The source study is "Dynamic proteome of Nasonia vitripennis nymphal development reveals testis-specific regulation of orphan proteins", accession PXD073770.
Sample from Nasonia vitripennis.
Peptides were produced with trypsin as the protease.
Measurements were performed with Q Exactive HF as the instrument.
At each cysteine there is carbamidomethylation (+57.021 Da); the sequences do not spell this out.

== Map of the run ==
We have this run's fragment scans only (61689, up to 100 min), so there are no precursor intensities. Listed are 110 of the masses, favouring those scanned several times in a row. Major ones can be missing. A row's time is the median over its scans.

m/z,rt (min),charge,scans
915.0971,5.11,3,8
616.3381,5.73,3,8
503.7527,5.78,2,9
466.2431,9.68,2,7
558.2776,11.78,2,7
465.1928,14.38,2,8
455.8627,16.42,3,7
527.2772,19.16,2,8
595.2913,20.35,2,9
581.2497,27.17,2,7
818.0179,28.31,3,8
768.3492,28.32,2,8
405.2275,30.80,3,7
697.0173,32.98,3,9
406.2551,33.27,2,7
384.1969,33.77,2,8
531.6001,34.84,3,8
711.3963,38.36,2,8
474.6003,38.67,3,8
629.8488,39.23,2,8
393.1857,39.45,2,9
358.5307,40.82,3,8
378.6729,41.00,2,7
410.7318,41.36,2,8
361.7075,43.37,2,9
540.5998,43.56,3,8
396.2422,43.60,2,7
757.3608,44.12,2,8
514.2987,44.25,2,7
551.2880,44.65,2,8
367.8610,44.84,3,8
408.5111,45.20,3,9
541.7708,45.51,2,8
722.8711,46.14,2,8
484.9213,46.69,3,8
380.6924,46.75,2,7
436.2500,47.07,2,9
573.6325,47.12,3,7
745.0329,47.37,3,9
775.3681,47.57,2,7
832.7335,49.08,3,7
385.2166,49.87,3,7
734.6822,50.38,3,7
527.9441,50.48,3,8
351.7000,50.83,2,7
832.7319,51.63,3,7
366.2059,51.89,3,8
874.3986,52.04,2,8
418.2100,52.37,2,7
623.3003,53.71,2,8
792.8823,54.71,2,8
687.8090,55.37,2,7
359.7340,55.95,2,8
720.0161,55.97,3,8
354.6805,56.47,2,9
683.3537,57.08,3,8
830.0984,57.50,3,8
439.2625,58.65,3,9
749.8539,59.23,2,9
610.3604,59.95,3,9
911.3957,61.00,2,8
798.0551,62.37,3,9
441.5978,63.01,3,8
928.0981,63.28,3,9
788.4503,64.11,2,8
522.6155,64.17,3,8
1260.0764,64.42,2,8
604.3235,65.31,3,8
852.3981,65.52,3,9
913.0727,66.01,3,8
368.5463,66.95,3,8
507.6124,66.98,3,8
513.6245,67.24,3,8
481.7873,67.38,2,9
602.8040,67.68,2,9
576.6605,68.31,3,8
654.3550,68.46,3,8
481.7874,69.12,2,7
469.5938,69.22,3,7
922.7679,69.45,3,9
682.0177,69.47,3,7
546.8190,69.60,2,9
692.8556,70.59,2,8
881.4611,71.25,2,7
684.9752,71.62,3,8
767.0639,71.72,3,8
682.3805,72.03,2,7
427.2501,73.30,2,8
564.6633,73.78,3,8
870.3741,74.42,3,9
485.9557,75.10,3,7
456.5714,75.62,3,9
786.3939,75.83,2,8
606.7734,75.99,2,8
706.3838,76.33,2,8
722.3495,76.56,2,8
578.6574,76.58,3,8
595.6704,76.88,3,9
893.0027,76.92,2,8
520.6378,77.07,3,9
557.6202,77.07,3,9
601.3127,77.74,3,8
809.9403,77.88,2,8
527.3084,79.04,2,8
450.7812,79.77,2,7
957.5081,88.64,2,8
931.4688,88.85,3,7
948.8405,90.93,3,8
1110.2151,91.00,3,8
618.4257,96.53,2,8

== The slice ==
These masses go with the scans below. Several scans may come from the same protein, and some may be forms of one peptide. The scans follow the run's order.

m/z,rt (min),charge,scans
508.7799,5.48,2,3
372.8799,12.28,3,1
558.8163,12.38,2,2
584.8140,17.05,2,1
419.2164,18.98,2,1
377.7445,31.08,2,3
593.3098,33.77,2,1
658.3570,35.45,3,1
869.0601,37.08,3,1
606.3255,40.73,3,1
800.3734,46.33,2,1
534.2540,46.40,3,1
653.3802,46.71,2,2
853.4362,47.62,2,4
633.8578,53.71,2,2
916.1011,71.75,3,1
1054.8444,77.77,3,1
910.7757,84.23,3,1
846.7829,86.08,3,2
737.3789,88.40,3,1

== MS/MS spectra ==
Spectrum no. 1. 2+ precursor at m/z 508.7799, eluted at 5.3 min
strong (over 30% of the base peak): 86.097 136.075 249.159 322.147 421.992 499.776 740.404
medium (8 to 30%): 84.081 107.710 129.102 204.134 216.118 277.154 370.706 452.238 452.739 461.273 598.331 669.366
Fragment matches:
204.134: y2
461.273: y4
598.331: y5
669.366: y6
740.404: y7
370.706: y7 2+
452.238: y8 2+
277.154: b2
129.102: y1-H2O
249.159: a2
499.776: precursor-H2O 2+
84.081: imm(K-NH3)
86.097: imm(L/I)
136.075: imm(Y)
452.739: y8 2+ isotope
First choice: LYAAHKEGK, high
Protein: T-complex protein 1 subunit theta (100116313, A0A7M7J578)

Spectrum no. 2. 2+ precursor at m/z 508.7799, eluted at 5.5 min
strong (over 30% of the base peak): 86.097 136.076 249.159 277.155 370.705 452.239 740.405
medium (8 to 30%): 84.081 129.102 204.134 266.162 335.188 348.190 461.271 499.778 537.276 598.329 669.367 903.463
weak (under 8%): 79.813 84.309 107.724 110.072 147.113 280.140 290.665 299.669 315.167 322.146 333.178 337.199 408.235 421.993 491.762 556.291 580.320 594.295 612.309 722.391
Same precursor as scan 1 and at about the same time. Shared peaks include scan 1's b2, y2, y4, y5, y6, y7, y7 2+ and y8 2+.
Fragment matches:
147.113: y1
204.134: y2
333.178: y3
461.271: y4
598.329: y5
299.669: y5 2+
669.367: y6
335.188: y6 2+
740.405: y7
370.705: y7 2+
903.463: y8
452.239: y8 2+
277.155: b2
348.190: b3
556.291: b5
129.102: y1-H2O
315.167: y3-H2O
580.320: y5-H2O
290.665: y5-H2O 2+
722.391: y7-H2O
249.159: a2
499.778: precursor-H2O 2+
266.162: internal HK
280.140: internal AAH
337.199: internal AHK
408.235: internal AAHK
84.081: imm(K-NH3)
86.097: imm(L/I)
110.072: imm(H)
136.076: imm(Y)
First choice: LYAAHKEGK, high
Protein: T-complex protein 1 subunit theta (100116313, A0A7M7J578)

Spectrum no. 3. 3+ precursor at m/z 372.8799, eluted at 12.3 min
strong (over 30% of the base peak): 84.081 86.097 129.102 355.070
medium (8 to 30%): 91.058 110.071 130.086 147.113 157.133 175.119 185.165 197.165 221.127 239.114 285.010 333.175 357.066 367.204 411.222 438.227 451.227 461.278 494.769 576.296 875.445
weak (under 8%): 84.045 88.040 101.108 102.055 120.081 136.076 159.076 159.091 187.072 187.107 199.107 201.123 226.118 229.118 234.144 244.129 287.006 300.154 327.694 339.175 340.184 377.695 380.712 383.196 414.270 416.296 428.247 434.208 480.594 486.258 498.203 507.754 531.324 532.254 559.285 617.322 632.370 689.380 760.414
Fragment matches:
147.113: y1
333.175: y3
461.278: y4
576.296: y5
689.380: y6
760.414: y7
380.712: y7 2+
875.445: y8
438.227: y8 2+
494.769: y9 2+
428.247: b4
129.102: y1-H2O
130.086: y1-NH3
486.258: y9-NH3 2+
340.184: b3-NH3
411.222: b4-NH3
101.108: a1
367.204: precursor-NH3 3+
300.154: internal IDA
84.045: imm(E-H2O)
84.081: imm(K-NH3)
86.097: imm(L/I)
88.040: imm(D)
102.055: imm(E)
First choice: KIDALDKGEK, high
Protein: NADP-dependent oxidoreductase domain-containing protein (A0A7M7G3Z9)

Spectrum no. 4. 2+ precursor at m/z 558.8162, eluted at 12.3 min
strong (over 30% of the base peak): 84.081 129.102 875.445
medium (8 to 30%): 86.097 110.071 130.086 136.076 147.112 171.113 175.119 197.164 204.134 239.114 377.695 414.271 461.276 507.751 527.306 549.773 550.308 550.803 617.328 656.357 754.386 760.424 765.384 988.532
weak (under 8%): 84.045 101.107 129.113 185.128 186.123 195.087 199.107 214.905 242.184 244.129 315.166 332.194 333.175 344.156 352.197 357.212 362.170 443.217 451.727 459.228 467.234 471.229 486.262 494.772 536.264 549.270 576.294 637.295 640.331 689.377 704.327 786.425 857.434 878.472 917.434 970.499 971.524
Same neutral mass as scan 3, in a different charge state and at about the same time. Recurring here: scan 3's y1, y3, y4, y5, y6, y7, y8 and y9 2+.
Fragment matches:
147.112: y1
333.175: y3
461.276: y4
576.294: y5
689.377: y6
760.424: y7
875.445: y8
988.532: y9
494.772: y9 2+
242.184: b2
357.212: b3
656.357: b6
129.102: y1-H2O
130.086: y1-NH3
315.166: y3-H2O
857.434: y8-H2O
486.262: y9-NH3 2+
101.107: a1
550.308: precursor-NH3 2+
84.045: imm(E-H2O)
84.081: imm(K-NH3)
86.097: imm(L/I)
First choice: KIDALDKGEK, high
Protein: NADP-dependent oxidoreductase domain-containing protein (A0A7M7G3Z9)
Likely interfering peptide: TPYHGVEQGK, 2+, precursor 558.28. Ions: b2 199.107, y2 204.134, y3 332.194, b3 362.170, y6 617.328, y7 754.386

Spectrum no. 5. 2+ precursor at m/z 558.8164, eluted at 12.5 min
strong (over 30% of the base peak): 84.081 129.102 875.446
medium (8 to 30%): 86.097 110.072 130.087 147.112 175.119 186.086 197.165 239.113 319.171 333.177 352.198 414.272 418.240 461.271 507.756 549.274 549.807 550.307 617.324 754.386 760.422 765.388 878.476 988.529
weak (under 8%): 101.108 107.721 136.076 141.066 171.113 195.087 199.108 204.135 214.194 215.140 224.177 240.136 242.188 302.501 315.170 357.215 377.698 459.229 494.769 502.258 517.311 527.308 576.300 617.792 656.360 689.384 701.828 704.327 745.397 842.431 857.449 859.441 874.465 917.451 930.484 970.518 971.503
Same neutral mass as scan 3, at another charge and at about the same time. Shared peaks include scan 3's y1, y3, y4, y5, y6, y7, y8 and y9 2+.
Fragment matches:
147.112: y1
333.177: y3
461.271: y4
576.300: y5
689.384: y6
760.422: y7
875.446: y8
988.529: y9
494.769: y9 2+
242.188: b2
357.215: b3
656.360: b6
970.518: b9
129.102: y1-H2O
130.087: y1-NH3
315.170: y3-H2O
971.503: y9-NH3
224.177: b2-H2O
101.108: a1
214.194: a2
549.807: precursor-H2O 2+
550.307: precursor-NH3 2+
84.081: imm(K-NH3)
86.097: imm(L/I)
First choice: KIDALDKGEK, high
Protein: NADP-dependent oxidoreductase domain-containing protein (A0A7M7G3Z9)
Likely interfering peptide: ANANNNVVGSR, 2+, precursor 558.28. Ions: y1 175.119, b2 186.086, y3 319.171, y4 418.240, y5 517.311, y7 745.397, y8 859.441

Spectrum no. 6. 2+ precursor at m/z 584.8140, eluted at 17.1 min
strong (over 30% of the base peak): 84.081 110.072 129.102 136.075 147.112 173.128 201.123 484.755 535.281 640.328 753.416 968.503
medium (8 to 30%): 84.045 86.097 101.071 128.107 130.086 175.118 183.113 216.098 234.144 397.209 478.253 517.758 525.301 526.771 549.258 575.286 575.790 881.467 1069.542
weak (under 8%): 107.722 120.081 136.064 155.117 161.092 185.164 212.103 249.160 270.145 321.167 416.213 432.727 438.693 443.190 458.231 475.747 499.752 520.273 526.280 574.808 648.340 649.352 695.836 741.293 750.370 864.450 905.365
Fragment matches:
147.112: y1
234.144: y2
397.209: y3
525.301: y4
640.328: y5
753.416: y6
881.467: y7
968.503: y8
484.755: y8 2+
1069.542: y9
535.281: y9 2+
201.123: b2
416.213: b4
129.102: y1-H2O
130.086: y1-NH3
864.450: y7-NH3
432.727: y7-NH3 2+
475.747: y8-H2O 2+
526.771: y9-NH3 2+
183.113: b2-H2O
270.145: b3-H2O
173.128: a2
216.098: internal SQ
520.273: internal IDKY
84.045: imm(Q-NH3)
84.081: imm(K-NH3)
86.097: imm(L/I)
101.071: imm(Q)
136.075: imm(Y)
First choice: VTSQIDKYSK, high
Protein: U4/U6 small nuclear ribonucleoprotein Prp31 (A0A7M7Q5B8)

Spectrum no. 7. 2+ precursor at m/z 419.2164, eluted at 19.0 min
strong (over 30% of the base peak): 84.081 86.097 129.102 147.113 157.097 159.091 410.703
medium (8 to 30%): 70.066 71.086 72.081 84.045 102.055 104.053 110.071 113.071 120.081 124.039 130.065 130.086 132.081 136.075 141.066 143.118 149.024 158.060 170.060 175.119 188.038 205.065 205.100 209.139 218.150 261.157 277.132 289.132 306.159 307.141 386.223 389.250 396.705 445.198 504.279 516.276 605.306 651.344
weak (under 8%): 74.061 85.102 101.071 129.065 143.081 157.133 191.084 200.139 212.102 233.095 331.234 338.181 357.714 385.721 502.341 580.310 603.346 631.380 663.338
Fragment matches:
147.113: y1
261.157: y3
389.250: y4
504.279: y5
651.344: y6
129.102: y1-H2O
130.086: y1-NH3
306.159: a2
410.703: precursor-NH3 2+
84.081: imm(K-NH3)
120.081: imm(F)
159.091: imm(W)
First choice: WFDKGGK, high
Protein: NADP-dependent oxidoreductase domain-containing protein (A0A7M7G3Z9)

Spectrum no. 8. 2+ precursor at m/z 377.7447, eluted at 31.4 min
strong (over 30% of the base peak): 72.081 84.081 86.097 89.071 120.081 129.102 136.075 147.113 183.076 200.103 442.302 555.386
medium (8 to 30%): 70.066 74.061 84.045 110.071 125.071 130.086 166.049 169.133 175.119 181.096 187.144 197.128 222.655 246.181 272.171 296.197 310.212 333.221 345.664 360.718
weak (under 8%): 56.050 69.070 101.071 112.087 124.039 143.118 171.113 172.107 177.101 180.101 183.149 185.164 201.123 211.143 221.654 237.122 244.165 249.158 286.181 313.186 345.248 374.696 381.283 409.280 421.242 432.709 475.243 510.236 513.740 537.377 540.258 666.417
Fragment matches:
147.113: y1
246.181: y2
345.248: y3
442.302: y4
221.654: y4 2+
555.386: y5
200.103: b2
313.186: b3
129.102: y1-H2O
130.086: y1-NH3
666.417: y6-NH3
183.076: b2-NH3
172.107: a2
169.133: internal PV-CO
183.149: internal LP-CO
197.128: internal PV
211.143: internal LP
296.197: internal PVV
310.212: internal LPV
409.280: internal LPVV
70.066: imm(P)
72.081: imm(V)
84.045: imm(Q-NH3)
84.081: imm(K-NH3)
86.097: imm(L/I)
101.071: imm(Q)
First choice: AQLPVVK, high
Protein: Mesoderm induction early response protein 1 (100122880, A0A7M7IWW1)

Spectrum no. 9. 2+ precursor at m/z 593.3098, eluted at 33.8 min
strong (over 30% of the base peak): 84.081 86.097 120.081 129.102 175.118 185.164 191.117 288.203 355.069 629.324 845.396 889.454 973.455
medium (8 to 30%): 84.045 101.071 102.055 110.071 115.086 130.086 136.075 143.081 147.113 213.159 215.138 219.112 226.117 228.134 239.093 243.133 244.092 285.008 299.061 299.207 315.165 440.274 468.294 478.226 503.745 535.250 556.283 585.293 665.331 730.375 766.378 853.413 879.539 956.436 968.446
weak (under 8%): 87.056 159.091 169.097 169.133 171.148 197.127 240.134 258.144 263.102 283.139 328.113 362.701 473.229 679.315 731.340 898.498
Fragment matches:
175.118: y1
288.203: y2
629.324: y5
315.165: y5 2+
730.375: y6
845.396: y7
973.455: y8
213.159: b2
956.436: y8-NH3
478.226: y8-H2O 2+
185.164: a2
84.045: imm(E-H2O)
86.097: imm(L/I)
101.071: imm(Q)
102.055: imm(E)
First choice: IVQDTPEDLR, high
Protein: U4/U6 small nuclear ribonucleoprotein Prp31 (A0A7M7Q5B8)

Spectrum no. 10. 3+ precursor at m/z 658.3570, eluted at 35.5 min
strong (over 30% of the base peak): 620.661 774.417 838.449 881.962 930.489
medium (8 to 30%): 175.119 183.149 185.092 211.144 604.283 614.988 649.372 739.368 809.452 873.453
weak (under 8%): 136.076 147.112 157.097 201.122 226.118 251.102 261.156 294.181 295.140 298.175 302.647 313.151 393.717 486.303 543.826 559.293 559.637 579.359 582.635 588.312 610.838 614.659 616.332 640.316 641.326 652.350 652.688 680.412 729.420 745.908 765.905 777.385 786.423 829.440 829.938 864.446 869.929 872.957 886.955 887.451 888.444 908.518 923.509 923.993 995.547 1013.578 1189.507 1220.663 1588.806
Fragment matches:
175.119: y1
579.359: y4
680.412: y5
809.452: y6
908.518: y7
995.547: y8
1220.663: y10
610.838: y10 2+
745.908: y12 2+
774.417: y13 2+
838.449: y14 2+
881.962: y15 2+
588.312: y15 3+
930.489: y16 2+
620.661: y16 3+
211.144: b2
298.175: b3
765.905: y13-NH3 2+
829.440: y14-H2O 2+
829.938: y14-NH3 2+
872.957: y15-H2O 2+
873.453: y15-NH3 2+
183.149: a2
652.350: precursor-H2O 3+
157.097: internal PS-CO
185.092: internal PS
226.118: internal PQ
295.140: internal PSQ-H2O
313.151: internal PSQ
640.316: internal PSQGNR
136.076: imm(Y)
652.688: precursor-H2O 3+ isotope
First choice: LPSQGNRPQSVETYLKR, high
Protein: NADP-dependent oxidoreductase domain-containing protein (A0A7M7G3Z9)

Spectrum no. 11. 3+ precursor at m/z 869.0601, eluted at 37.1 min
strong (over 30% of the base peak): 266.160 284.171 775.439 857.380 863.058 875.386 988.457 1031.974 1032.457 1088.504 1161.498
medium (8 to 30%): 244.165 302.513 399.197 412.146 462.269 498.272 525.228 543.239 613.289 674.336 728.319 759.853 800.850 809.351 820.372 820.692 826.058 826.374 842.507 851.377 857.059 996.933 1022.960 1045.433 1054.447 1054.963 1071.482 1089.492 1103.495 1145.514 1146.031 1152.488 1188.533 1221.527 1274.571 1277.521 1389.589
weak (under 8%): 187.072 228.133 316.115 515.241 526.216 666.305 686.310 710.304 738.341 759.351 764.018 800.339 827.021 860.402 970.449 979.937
Fragment matches:
284.171: y2
399.197: y3
498.272: y4
613.289: y5
728.319: y6
875.386: y7
988.457: y8
1103.495: y9
1274.571: y11
1389.589: y12
759.351: y13 2+
1031.974: y18 2+
1145.514: y20 2+
764.018: y20 3+
187.072: b2
316.115: b3
543.239: b5
1088.504: b10
666.305: b12 2+
809.351: b15 2+
996.933: b18 2+
1054.447: b19 2+
1161.498: b21 2+
266.160: y2-H2O
710.304: y6-H2O
857.380: y7-H2O
970.449: y8-H2O
979.937: y17-NH3 2+
1022.960: y18-H2O 2+
412.146: b4-H2O
525.228: b5-H2O
526.216: b5-NH3
686.310: b13-NH3 2+
800.339: b15-H2O 2+
800.850: b15-NH3 2+
1045.433: b19-H2O 2+
1152.488: b21-H2O 2+
1221.527: b22-NH3 2+
515.241: a5
863.058: precursor-H2O 3+
228.133: internal NL
759.853: y13 2+ isotope
First choice: EGENLSSKQDKDGNDLFDDVDHK, high
Protein: NADP-dependent oxidoreductase domain-containing protein (A0A7M7G3Z9)

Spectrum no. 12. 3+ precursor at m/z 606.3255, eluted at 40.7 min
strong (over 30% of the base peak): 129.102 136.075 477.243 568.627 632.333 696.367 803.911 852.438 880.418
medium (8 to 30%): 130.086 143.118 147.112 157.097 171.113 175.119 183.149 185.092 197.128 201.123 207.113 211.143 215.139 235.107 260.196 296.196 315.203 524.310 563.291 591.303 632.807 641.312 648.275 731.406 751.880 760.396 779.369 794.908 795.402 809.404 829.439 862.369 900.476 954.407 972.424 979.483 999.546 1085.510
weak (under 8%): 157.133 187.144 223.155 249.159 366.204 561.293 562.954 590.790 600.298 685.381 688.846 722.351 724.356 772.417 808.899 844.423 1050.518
Relative to scan 10, this peptide measures about 156.09 Da lighter. The peaks in common include that scan's b2. Moved by the same mass, divided by the ion's charge: scan 10's y5 to 524.310 (y4 here), y13 2+ to 696.367 (y12 2+ here), y14 2+ to 760.396 (y13 2+ here), y15 2+ to 803.911 (y14 2+ here), y16 2+ to 852.438 (y15 2+ here).
Fragment matches:
147.112: y1
260.196: y2
524.310: y4
696.367: y12 2+
760.396: y13 2+
803.911: y14 2+
852.438: y15 2+
568.627: y15 3+
211.143: b2
129.102: y1-H2O
130.086: y1-NH3
751.880: y13-NH3 2+
794.908: y14-H2O 2+
795.402: y14-NH3 2+
688.846: b13-H2O 2+
183.149: a2
136.075: imm(Y)
First choice: LPSQGNRPQSVETYLK, fairly high
Protein: NADP-dependent oxidoreductase domain-containing protein (A0A7M7G3Z9)
Likely interfering peptide: EVDRLEDDLVAEREK, 3+, precursor 605.97. Ions: y5 632.333, y6 731.406, b8 972.424, b9 1085.510

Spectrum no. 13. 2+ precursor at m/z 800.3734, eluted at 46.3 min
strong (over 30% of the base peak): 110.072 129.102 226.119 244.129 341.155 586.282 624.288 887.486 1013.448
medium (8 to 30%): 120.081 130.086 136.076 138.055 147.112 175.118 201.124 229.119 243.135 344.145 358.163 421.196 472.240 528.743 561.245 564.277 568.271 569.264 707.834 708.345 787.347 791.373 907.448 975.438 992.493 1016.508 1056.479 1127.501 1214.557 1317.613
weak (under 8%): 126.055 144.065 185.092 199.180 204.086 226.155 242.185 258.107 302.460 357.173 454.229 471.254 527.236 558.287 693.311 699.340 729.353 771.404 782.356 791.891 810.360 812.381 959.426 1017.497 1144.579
Fragment matches:
341.155: y3
527.236: y4
624.288: y5
787.347: y6
1013.448: y8
1127.501: y9
229.119: b2
344.145: b3
472.240: b4
586.282: b5
812.381: b7
975.438: b8
454.229: b4-H2O
568.271: b5-H2O
569.264: b5-NH3
201.124: a2
558.287: a5
244.129: internal DK
421.196: internal PWH
471.254: internal LDKN
810.360: internal PEYPWH
110.072: imm(H)
136.076: imm(Y)
First choice: DLDKNPEYPWHGQ picked at isotope +1, high
Protein: NADP-dependent oxidoreductase domain-containing protein (A0A7M7G3Z9)

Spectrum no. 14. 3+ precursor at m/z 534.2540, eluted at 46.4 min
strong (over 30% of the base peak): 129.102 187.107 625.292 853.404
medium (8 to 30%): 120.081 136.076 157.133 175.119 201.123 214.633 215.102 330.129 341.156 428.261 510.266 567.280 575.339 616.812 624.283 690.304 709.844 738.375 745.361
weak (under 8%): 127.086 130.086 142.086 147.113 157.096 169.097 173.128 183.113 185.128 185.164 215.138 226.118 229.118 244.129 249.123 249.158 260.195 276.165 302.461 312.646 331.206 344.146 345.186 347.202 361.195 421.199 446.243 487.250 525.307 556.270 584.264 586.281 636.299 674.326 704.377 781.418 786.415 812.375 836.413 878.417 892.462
Fragment matches:
341.156: y3
624.283: y5
312.646: y5 2+
229.118: b2
344.146: b3
586.281: b5
812.375: b7
201.123: a2
136.076: imm(Y)
625.292: y5 isotope
First choice: DLDKNPEYPWHGQ picked at isotope +2, low
Protein: NADP-dependent oxidoreductase domain-containing protein (A0A7M7G3Z9), if the peptide is right

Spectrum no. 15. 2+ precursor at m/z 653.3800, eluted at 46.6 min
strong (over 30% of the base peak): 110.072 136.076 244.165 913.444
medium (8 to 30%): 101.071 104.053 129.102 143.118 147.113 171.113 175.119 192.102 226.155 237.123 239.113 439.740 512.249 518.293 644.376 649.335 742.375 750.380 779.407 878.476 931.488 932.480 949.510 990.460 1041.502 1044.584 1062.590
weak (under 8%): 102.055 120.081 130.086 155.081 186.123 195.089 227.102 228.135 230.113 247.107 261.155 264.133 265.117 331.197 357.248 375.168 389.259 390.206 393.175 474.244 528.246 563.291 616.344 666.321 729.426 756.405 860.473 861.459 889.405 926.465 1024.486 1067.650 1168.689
Fragment matches:
147.113: y1
244.165: y2
357.248: y3
1067.650: y10
1168.689: y11
239.113: b2
666.321: b6
779.407: b7
390.206: b7 2+
878.476: b8
439.740: b8 2+
949.510: b9
1062.590: b10
129.102: y1-H2O
130.086: y1-NH3
226.155: y2-H2O
931.488: b9-H2O
932.480: b9-NH3
1044.584: b10-H2O
644.376: precursor-H2O 2+
143.118: internal GL-CO
171.113: internal GL
101.071: imm(Q)
102.055: imm(E)
110.072: imm(H)
First choice: HTIQEGLVAIPK, high
Protein: NADP-dependent oxidoreductase domain-containing protein (A0A7M7G3Z9)

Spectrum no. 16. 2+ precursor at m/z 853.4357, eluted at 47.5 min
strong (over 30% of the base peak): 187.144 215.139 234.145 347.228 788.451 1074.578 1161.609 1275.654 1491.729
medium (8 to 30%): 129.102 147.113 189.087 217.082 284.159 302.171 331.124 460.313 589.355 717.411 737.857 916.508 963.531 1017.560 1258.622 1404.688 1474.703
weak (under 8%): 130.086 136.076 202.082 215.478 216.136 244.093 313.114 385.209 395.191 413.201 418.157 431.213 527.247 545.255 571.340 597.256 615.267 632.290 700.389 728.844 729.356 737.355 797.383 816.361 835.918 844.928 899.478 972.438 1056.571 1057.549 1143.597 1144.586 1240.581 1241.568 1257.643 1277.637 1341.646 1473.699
Fragment matches:
147.113: y1
234.145: y2
347.228: y3
460.313: y4
589.355: y5
717.411: y6
788.451: y7
916.508: y8
1017.560: y9
1074.578: y10
1161.609: y11
1275.654: y12
1404.688: y13
1491.729: y14
215.139: b2
302.171: b3
431.213: b4
545.255: b5
632.290: b6
129.102: y1-H2O
130.086: y1-NH3
216.136: y2-H2O
571.340: y5-H2O
700.389: y6-NH3
899.478: y8-NH3
1056.571: y10-H2O
1057.549: y10-NH3
1143.597: y11-H2O
1144.586: y11-NH3
1257.643: y12-H2O
1258.622: y12-NH3
1474.703: y14-NH3
737.857: y14-NH3 2+
284.159: b3-H2O
413.201: b4-H2O
527.247: b5-H2O
615.267: b6-NH3
187.144: a2
844.928: precursor-NH3 2+
189.087: internal SE-CO
202.082: internal NS
217.082: internal SE
244.093: internal EN
313.114: internal SEN-H2O
331.124: internal SEN
418.157: internal SENS
First choice: TLSENSGTQAQELLSK, high
Protein: T-complex protein 1 subunit theta (100116313, A0A7M7J578)

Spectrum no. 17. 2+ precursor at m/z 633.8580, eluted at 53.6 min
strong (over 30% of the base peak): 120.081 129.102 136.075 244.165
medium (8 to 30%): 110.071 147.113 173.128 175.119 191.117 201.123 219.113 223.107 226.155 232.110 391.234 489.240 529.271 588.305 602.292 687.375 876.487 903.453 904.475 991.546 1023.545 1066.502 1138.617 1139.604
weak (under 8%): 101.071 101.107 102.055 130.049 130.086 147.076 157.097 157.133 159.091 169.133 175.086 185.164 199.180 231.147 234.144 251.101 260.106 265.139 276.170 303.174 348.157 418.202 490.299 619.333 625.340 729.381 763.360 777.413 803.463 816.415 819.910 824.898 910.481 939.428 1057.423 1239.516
Fragment matches:
147.113: y1
244.165: y2
391.234: y3
490.299: y4
803.463: y7
991.546: y9
1138.617: y10
276.170: b2
777.413: b7
876.487: b8
1023.545: b9
129.102: y1-H2O
130.086: y1-NH3
226.155: y2-H2O
101.107: a1
625.340: precursor-NH3 2+
102.055: imm(E)
120.081: imm(F)
First choice: KFSTALEVFPK, high
Protein: T-complex protein 1 subunit theta (100116313, A0A7M7J578)

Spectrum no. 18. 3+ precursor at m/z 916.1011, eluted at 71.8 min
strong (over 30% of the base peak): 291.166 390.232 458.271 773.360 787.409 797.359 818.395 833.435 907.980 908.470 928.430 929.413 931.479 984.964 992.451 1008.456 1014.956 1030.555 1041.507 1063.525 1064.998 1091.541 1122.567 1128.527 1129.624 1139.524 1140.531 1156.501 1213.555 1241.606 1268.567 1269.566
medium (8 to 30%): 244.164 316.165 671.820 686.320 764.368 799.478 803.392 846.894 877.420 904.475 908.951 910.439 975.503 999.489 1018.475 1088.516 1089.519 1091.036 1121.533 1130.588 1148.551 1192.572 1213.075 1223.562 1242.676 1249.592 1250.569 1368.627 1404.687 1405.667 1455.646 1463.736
Fragment matches: no assignments
First choice: not identified

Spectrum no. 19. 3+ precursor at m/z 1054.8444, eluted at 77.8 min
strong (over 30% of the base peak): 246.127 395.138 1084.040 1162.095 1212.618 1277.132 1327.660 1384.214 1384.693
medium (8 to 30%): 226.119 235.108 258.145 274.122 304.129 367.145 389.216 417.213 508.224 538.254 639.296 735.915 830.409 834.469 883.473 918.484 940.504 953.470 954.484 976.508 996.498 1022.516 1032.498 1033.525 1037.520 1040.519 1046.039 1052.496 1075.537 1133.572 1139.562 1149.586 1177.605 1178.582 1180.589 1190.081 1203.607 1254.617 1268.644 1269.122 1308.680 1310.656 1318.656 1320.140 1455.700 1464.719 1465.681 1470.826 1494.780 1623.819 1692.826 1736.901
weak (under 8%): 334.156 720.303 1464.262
Fragment matches: no assignments
First choice: none found

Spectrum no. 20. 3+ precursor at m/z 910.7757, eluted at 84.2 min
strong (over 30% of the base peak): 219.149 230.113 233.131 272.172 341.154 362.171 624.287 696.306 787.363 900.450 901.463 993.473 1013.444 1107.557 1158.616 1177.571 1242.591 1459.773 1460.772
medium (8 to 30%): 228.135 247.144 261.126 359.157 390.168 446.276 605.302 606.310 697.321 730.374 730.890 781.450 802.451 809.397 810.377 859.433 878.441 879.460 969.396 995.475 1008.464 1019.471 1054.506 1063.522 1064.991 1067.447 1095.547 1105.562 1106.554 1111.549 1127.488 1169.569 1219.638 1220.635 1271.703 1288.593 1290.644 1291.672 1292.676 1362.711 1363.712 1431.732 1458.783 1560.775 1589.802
Fragment matches:
341.154: y3
624.287: y5
1013.444: y8
1127.488: y9
1054.506: y17 2+
247.144: b2
362.171: b3
219.149: a2
First choice: VFDFLAFYKDLDKNPEYPWHGQ picked at isotope +1, fairly high
Protein: NADP-dependent oxidoreductase domain-containing protein (A0A7M7G3Z9)

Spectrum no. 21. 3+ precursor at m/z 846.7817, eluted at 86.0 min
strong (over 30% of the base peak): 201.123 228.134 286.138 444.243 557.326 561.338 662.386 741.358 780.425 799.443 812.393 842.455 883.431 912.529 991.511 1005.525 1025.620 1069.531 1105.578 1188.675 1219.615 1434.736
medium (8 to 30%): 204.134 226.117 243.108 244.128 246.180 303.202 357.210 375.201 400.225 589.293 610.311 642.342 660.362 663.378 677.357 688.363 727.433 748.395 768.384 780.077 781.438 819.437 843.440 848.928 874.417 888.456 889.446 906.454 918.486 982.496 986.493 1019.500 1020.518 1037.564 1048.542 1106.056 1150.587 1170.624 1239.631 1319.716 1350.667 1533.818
Fragment matches:
246.180: y2
561.338: y5
662.386: y6
799.443: y7
400.225: y7 2+
912.529: y8
1025.620: y9
1188.675: y10
1319.716: y11
660.362: y11 2+
1434.736: y12
1533.818: y13
848.928: y14 2+
906.454: y15 2+
991.511: y17 2+
1105.578: y19 2+
780.077: y20 3+
201.123: b2
444.243: b4
557.326: b5
727.433: b7
842.455: b8
1005.525: b9
1219.615: b11
610.311: b11 2+
1350.667: b12
781.438: y7-H2O
982.496: y17-H2O 2+
244.128: internal KD
286.138: internal DLG
357.210: internal LKD
First choice: SLKDLGLDYVDMYLIHTPFAVK, high
Protein: NADP-dependent oxidoreductase domain-containing protein (A0A7M7G3Z9)
Likely interfering peptide: LNFVDVATGSLGQGLSVAAGM(ox)AYVGK, 3+, precursor 847.77. Ions: y2 204.134, b2 228.134, y3 303.202, b3 375.201, b5 589.293, b6 688.363, y7 741.358, y8 812.393, y9 883.431, y11 1069.531, y13 1239.631

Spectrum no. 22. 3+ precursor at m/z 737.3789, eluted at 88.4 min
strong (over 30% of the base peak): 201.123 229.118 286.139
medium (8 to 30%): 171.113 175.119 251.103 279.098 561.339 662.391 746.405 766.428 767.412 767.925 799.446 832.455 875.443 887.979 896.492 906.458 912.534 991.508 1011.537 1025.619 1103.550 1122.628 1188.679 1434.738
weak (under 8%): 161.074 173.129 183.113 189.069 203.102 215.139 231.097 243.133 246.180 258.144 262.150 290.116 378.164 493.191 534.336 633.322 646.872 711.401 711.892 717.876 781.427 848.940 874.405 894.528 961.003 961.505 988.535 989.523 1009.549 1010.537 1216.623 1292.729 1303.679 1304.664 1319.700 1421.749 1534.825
Relative to scan 21, the neutral mass is about 328.21 Da lighter. Shared peaks include that scan's y8, y9, y10, y11, y12, y14 2+, y15 2+ and y17 2+. Moved by the same mass: that scan's b5 to 229.118 (b2 here).
Fragment matches:
246.180: y2
561.339: y5
662.391: y6
799.446: y7
912.534: y8
1025.619: y9
1188.679: y10
1319.700: y11
1434.738: y12
717.876: y12 2+
767.412: y13 2+
848.940: y14 2+
906.458: y15 2+
991.508: y17 2+
229.118: b2
286.139: b3
781.427: y7-H2O
894.528: y8-H2O
201.123: a2
258.144: a3
171.113: internal LG
251.103: internal DY-CO
279.098: internal DY
378.164: internal DYV
493.191: internal DYVD
First choice: DLGLDYVDMYLIHTPFAVK, high
Protein: NADP-dependent oxidoreductase domain-containing protein (A0A7M7G3Z9)

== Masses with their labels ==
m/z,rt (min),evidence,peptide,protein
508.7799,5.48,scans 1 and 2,LYAAHKEGK,T-complex protein 1 subunit theta (A0A7M7J578)
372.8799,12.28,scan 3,KIDALDKGEK,NADP-dependent oxidoreductase domain-containing protein (A0A7M7G3Z9)
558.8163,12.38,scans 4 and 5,KIDALDKGEK,NADP-dependent oxidoreductase domain-containing protein (A0A7M7G3Z9)
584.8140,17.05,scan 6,VTSQIDKYSK,U4/U6 small nuclear ribonucleoprotein Prp31 (A0A7M7Q5B8)
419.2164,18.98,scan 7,WFDKGGK,NADP-dependent oxidoreductase domain-containing protein (A0A7M7G3Z9)
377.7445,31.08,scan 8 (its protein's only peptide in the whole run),AQLPVVK,Mesoderm induction early response protein 1 (A0A7M7IWW1) (rests on one peptide)
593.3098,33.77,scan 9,IVQDTPEDLR,U4/U6 small nuclear ribonucleoprotein Prp31 (A0A7M7Q5B8)
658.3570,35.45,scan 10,LPSQGNRPQSVETYLKR,NADP-dependent oxidoreductase domain-containing protein (A0A7M7G3Z9)
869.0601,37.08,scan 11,EGENLSSKQDKDGNDLFDDVDHK,NADP-dependent oxidoreductase domain-containing protein (A0A7M7G3Z9)
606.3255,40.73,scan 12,LPSQGNRPQSVETYLK,NADP-dependent oxidoreductase domain-containing protein (A0A7M7G3Z9)
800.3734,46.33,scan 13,DLDKNPEYPWHGQ picked at isotope +1,NADP-dependent oxidoreductase domain-containing protein (A0A7M7G3Z9)
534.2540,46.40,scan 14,DLDKNPEYPWHGQ picked at isotope +2 (only a guess),"NADP-dependent oxidoreductase domain-containing protein (A0A7M7G3Z9), if the peptide is right"
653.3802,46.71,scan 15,HTIQEGLVAIPK,NADP-dependent oxidoreductase domain-containing protein (A0A7M7G3Z9)
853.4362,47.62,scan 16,TLSENSGTQAQELLSK,T-complex protein 1 subunit theta (A0A7M7J578)
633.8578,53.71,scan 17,KFSTALEVFPK,T-complex protein 1 subunit theta (A0A7M7J578)
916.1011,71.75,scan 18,unknown,-
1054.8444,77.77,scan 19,unknown,-
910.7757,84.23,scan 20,VFDFLAFYKDLDKNPEYPWHGQ picked at isotope +1,NADP-dependent oxidoreductase domain-containing protein (A0A7M7G3Z9)
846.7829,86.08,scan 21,SLKDLGLDYVDMYLIHTPFAVK,NADP-dependent oxidoreductase domain-containing protein (A0A7M7G3Z9)
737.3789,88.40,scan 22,DLGLDYVDMYLIHTPFAVK,NADP-dependent oxidoreductase domain-containing protein (A0A7M7G3Z9)

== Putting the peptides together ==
- Scans 1, 2, 16 and 17: 3 peptides of T-complex protein 1 subunit theta (100116313, A0A7M7J578). These scans cover residues 445-480 of its 552 residues.
- Scans 3, 4, 5, 7, 10, 11, 12, 13, 15, 20, 21 and 22: 10 peptides of NADP-dependent oxidoreductase domain-containing protein (A0A7M7G3Z9). These scans cover residues 83-89, 99-160, 276-287, 312-321 and 324-345 of its 345 residues. Scan 14 may belong here too.
- Scans 6 and 9: 2 peptides of U4/U6 small nuclear ribonucleoprotein Prp31 (A0A7M7Q5B8). These scans cover residues 63-72 and 279-288 of its 491 residues.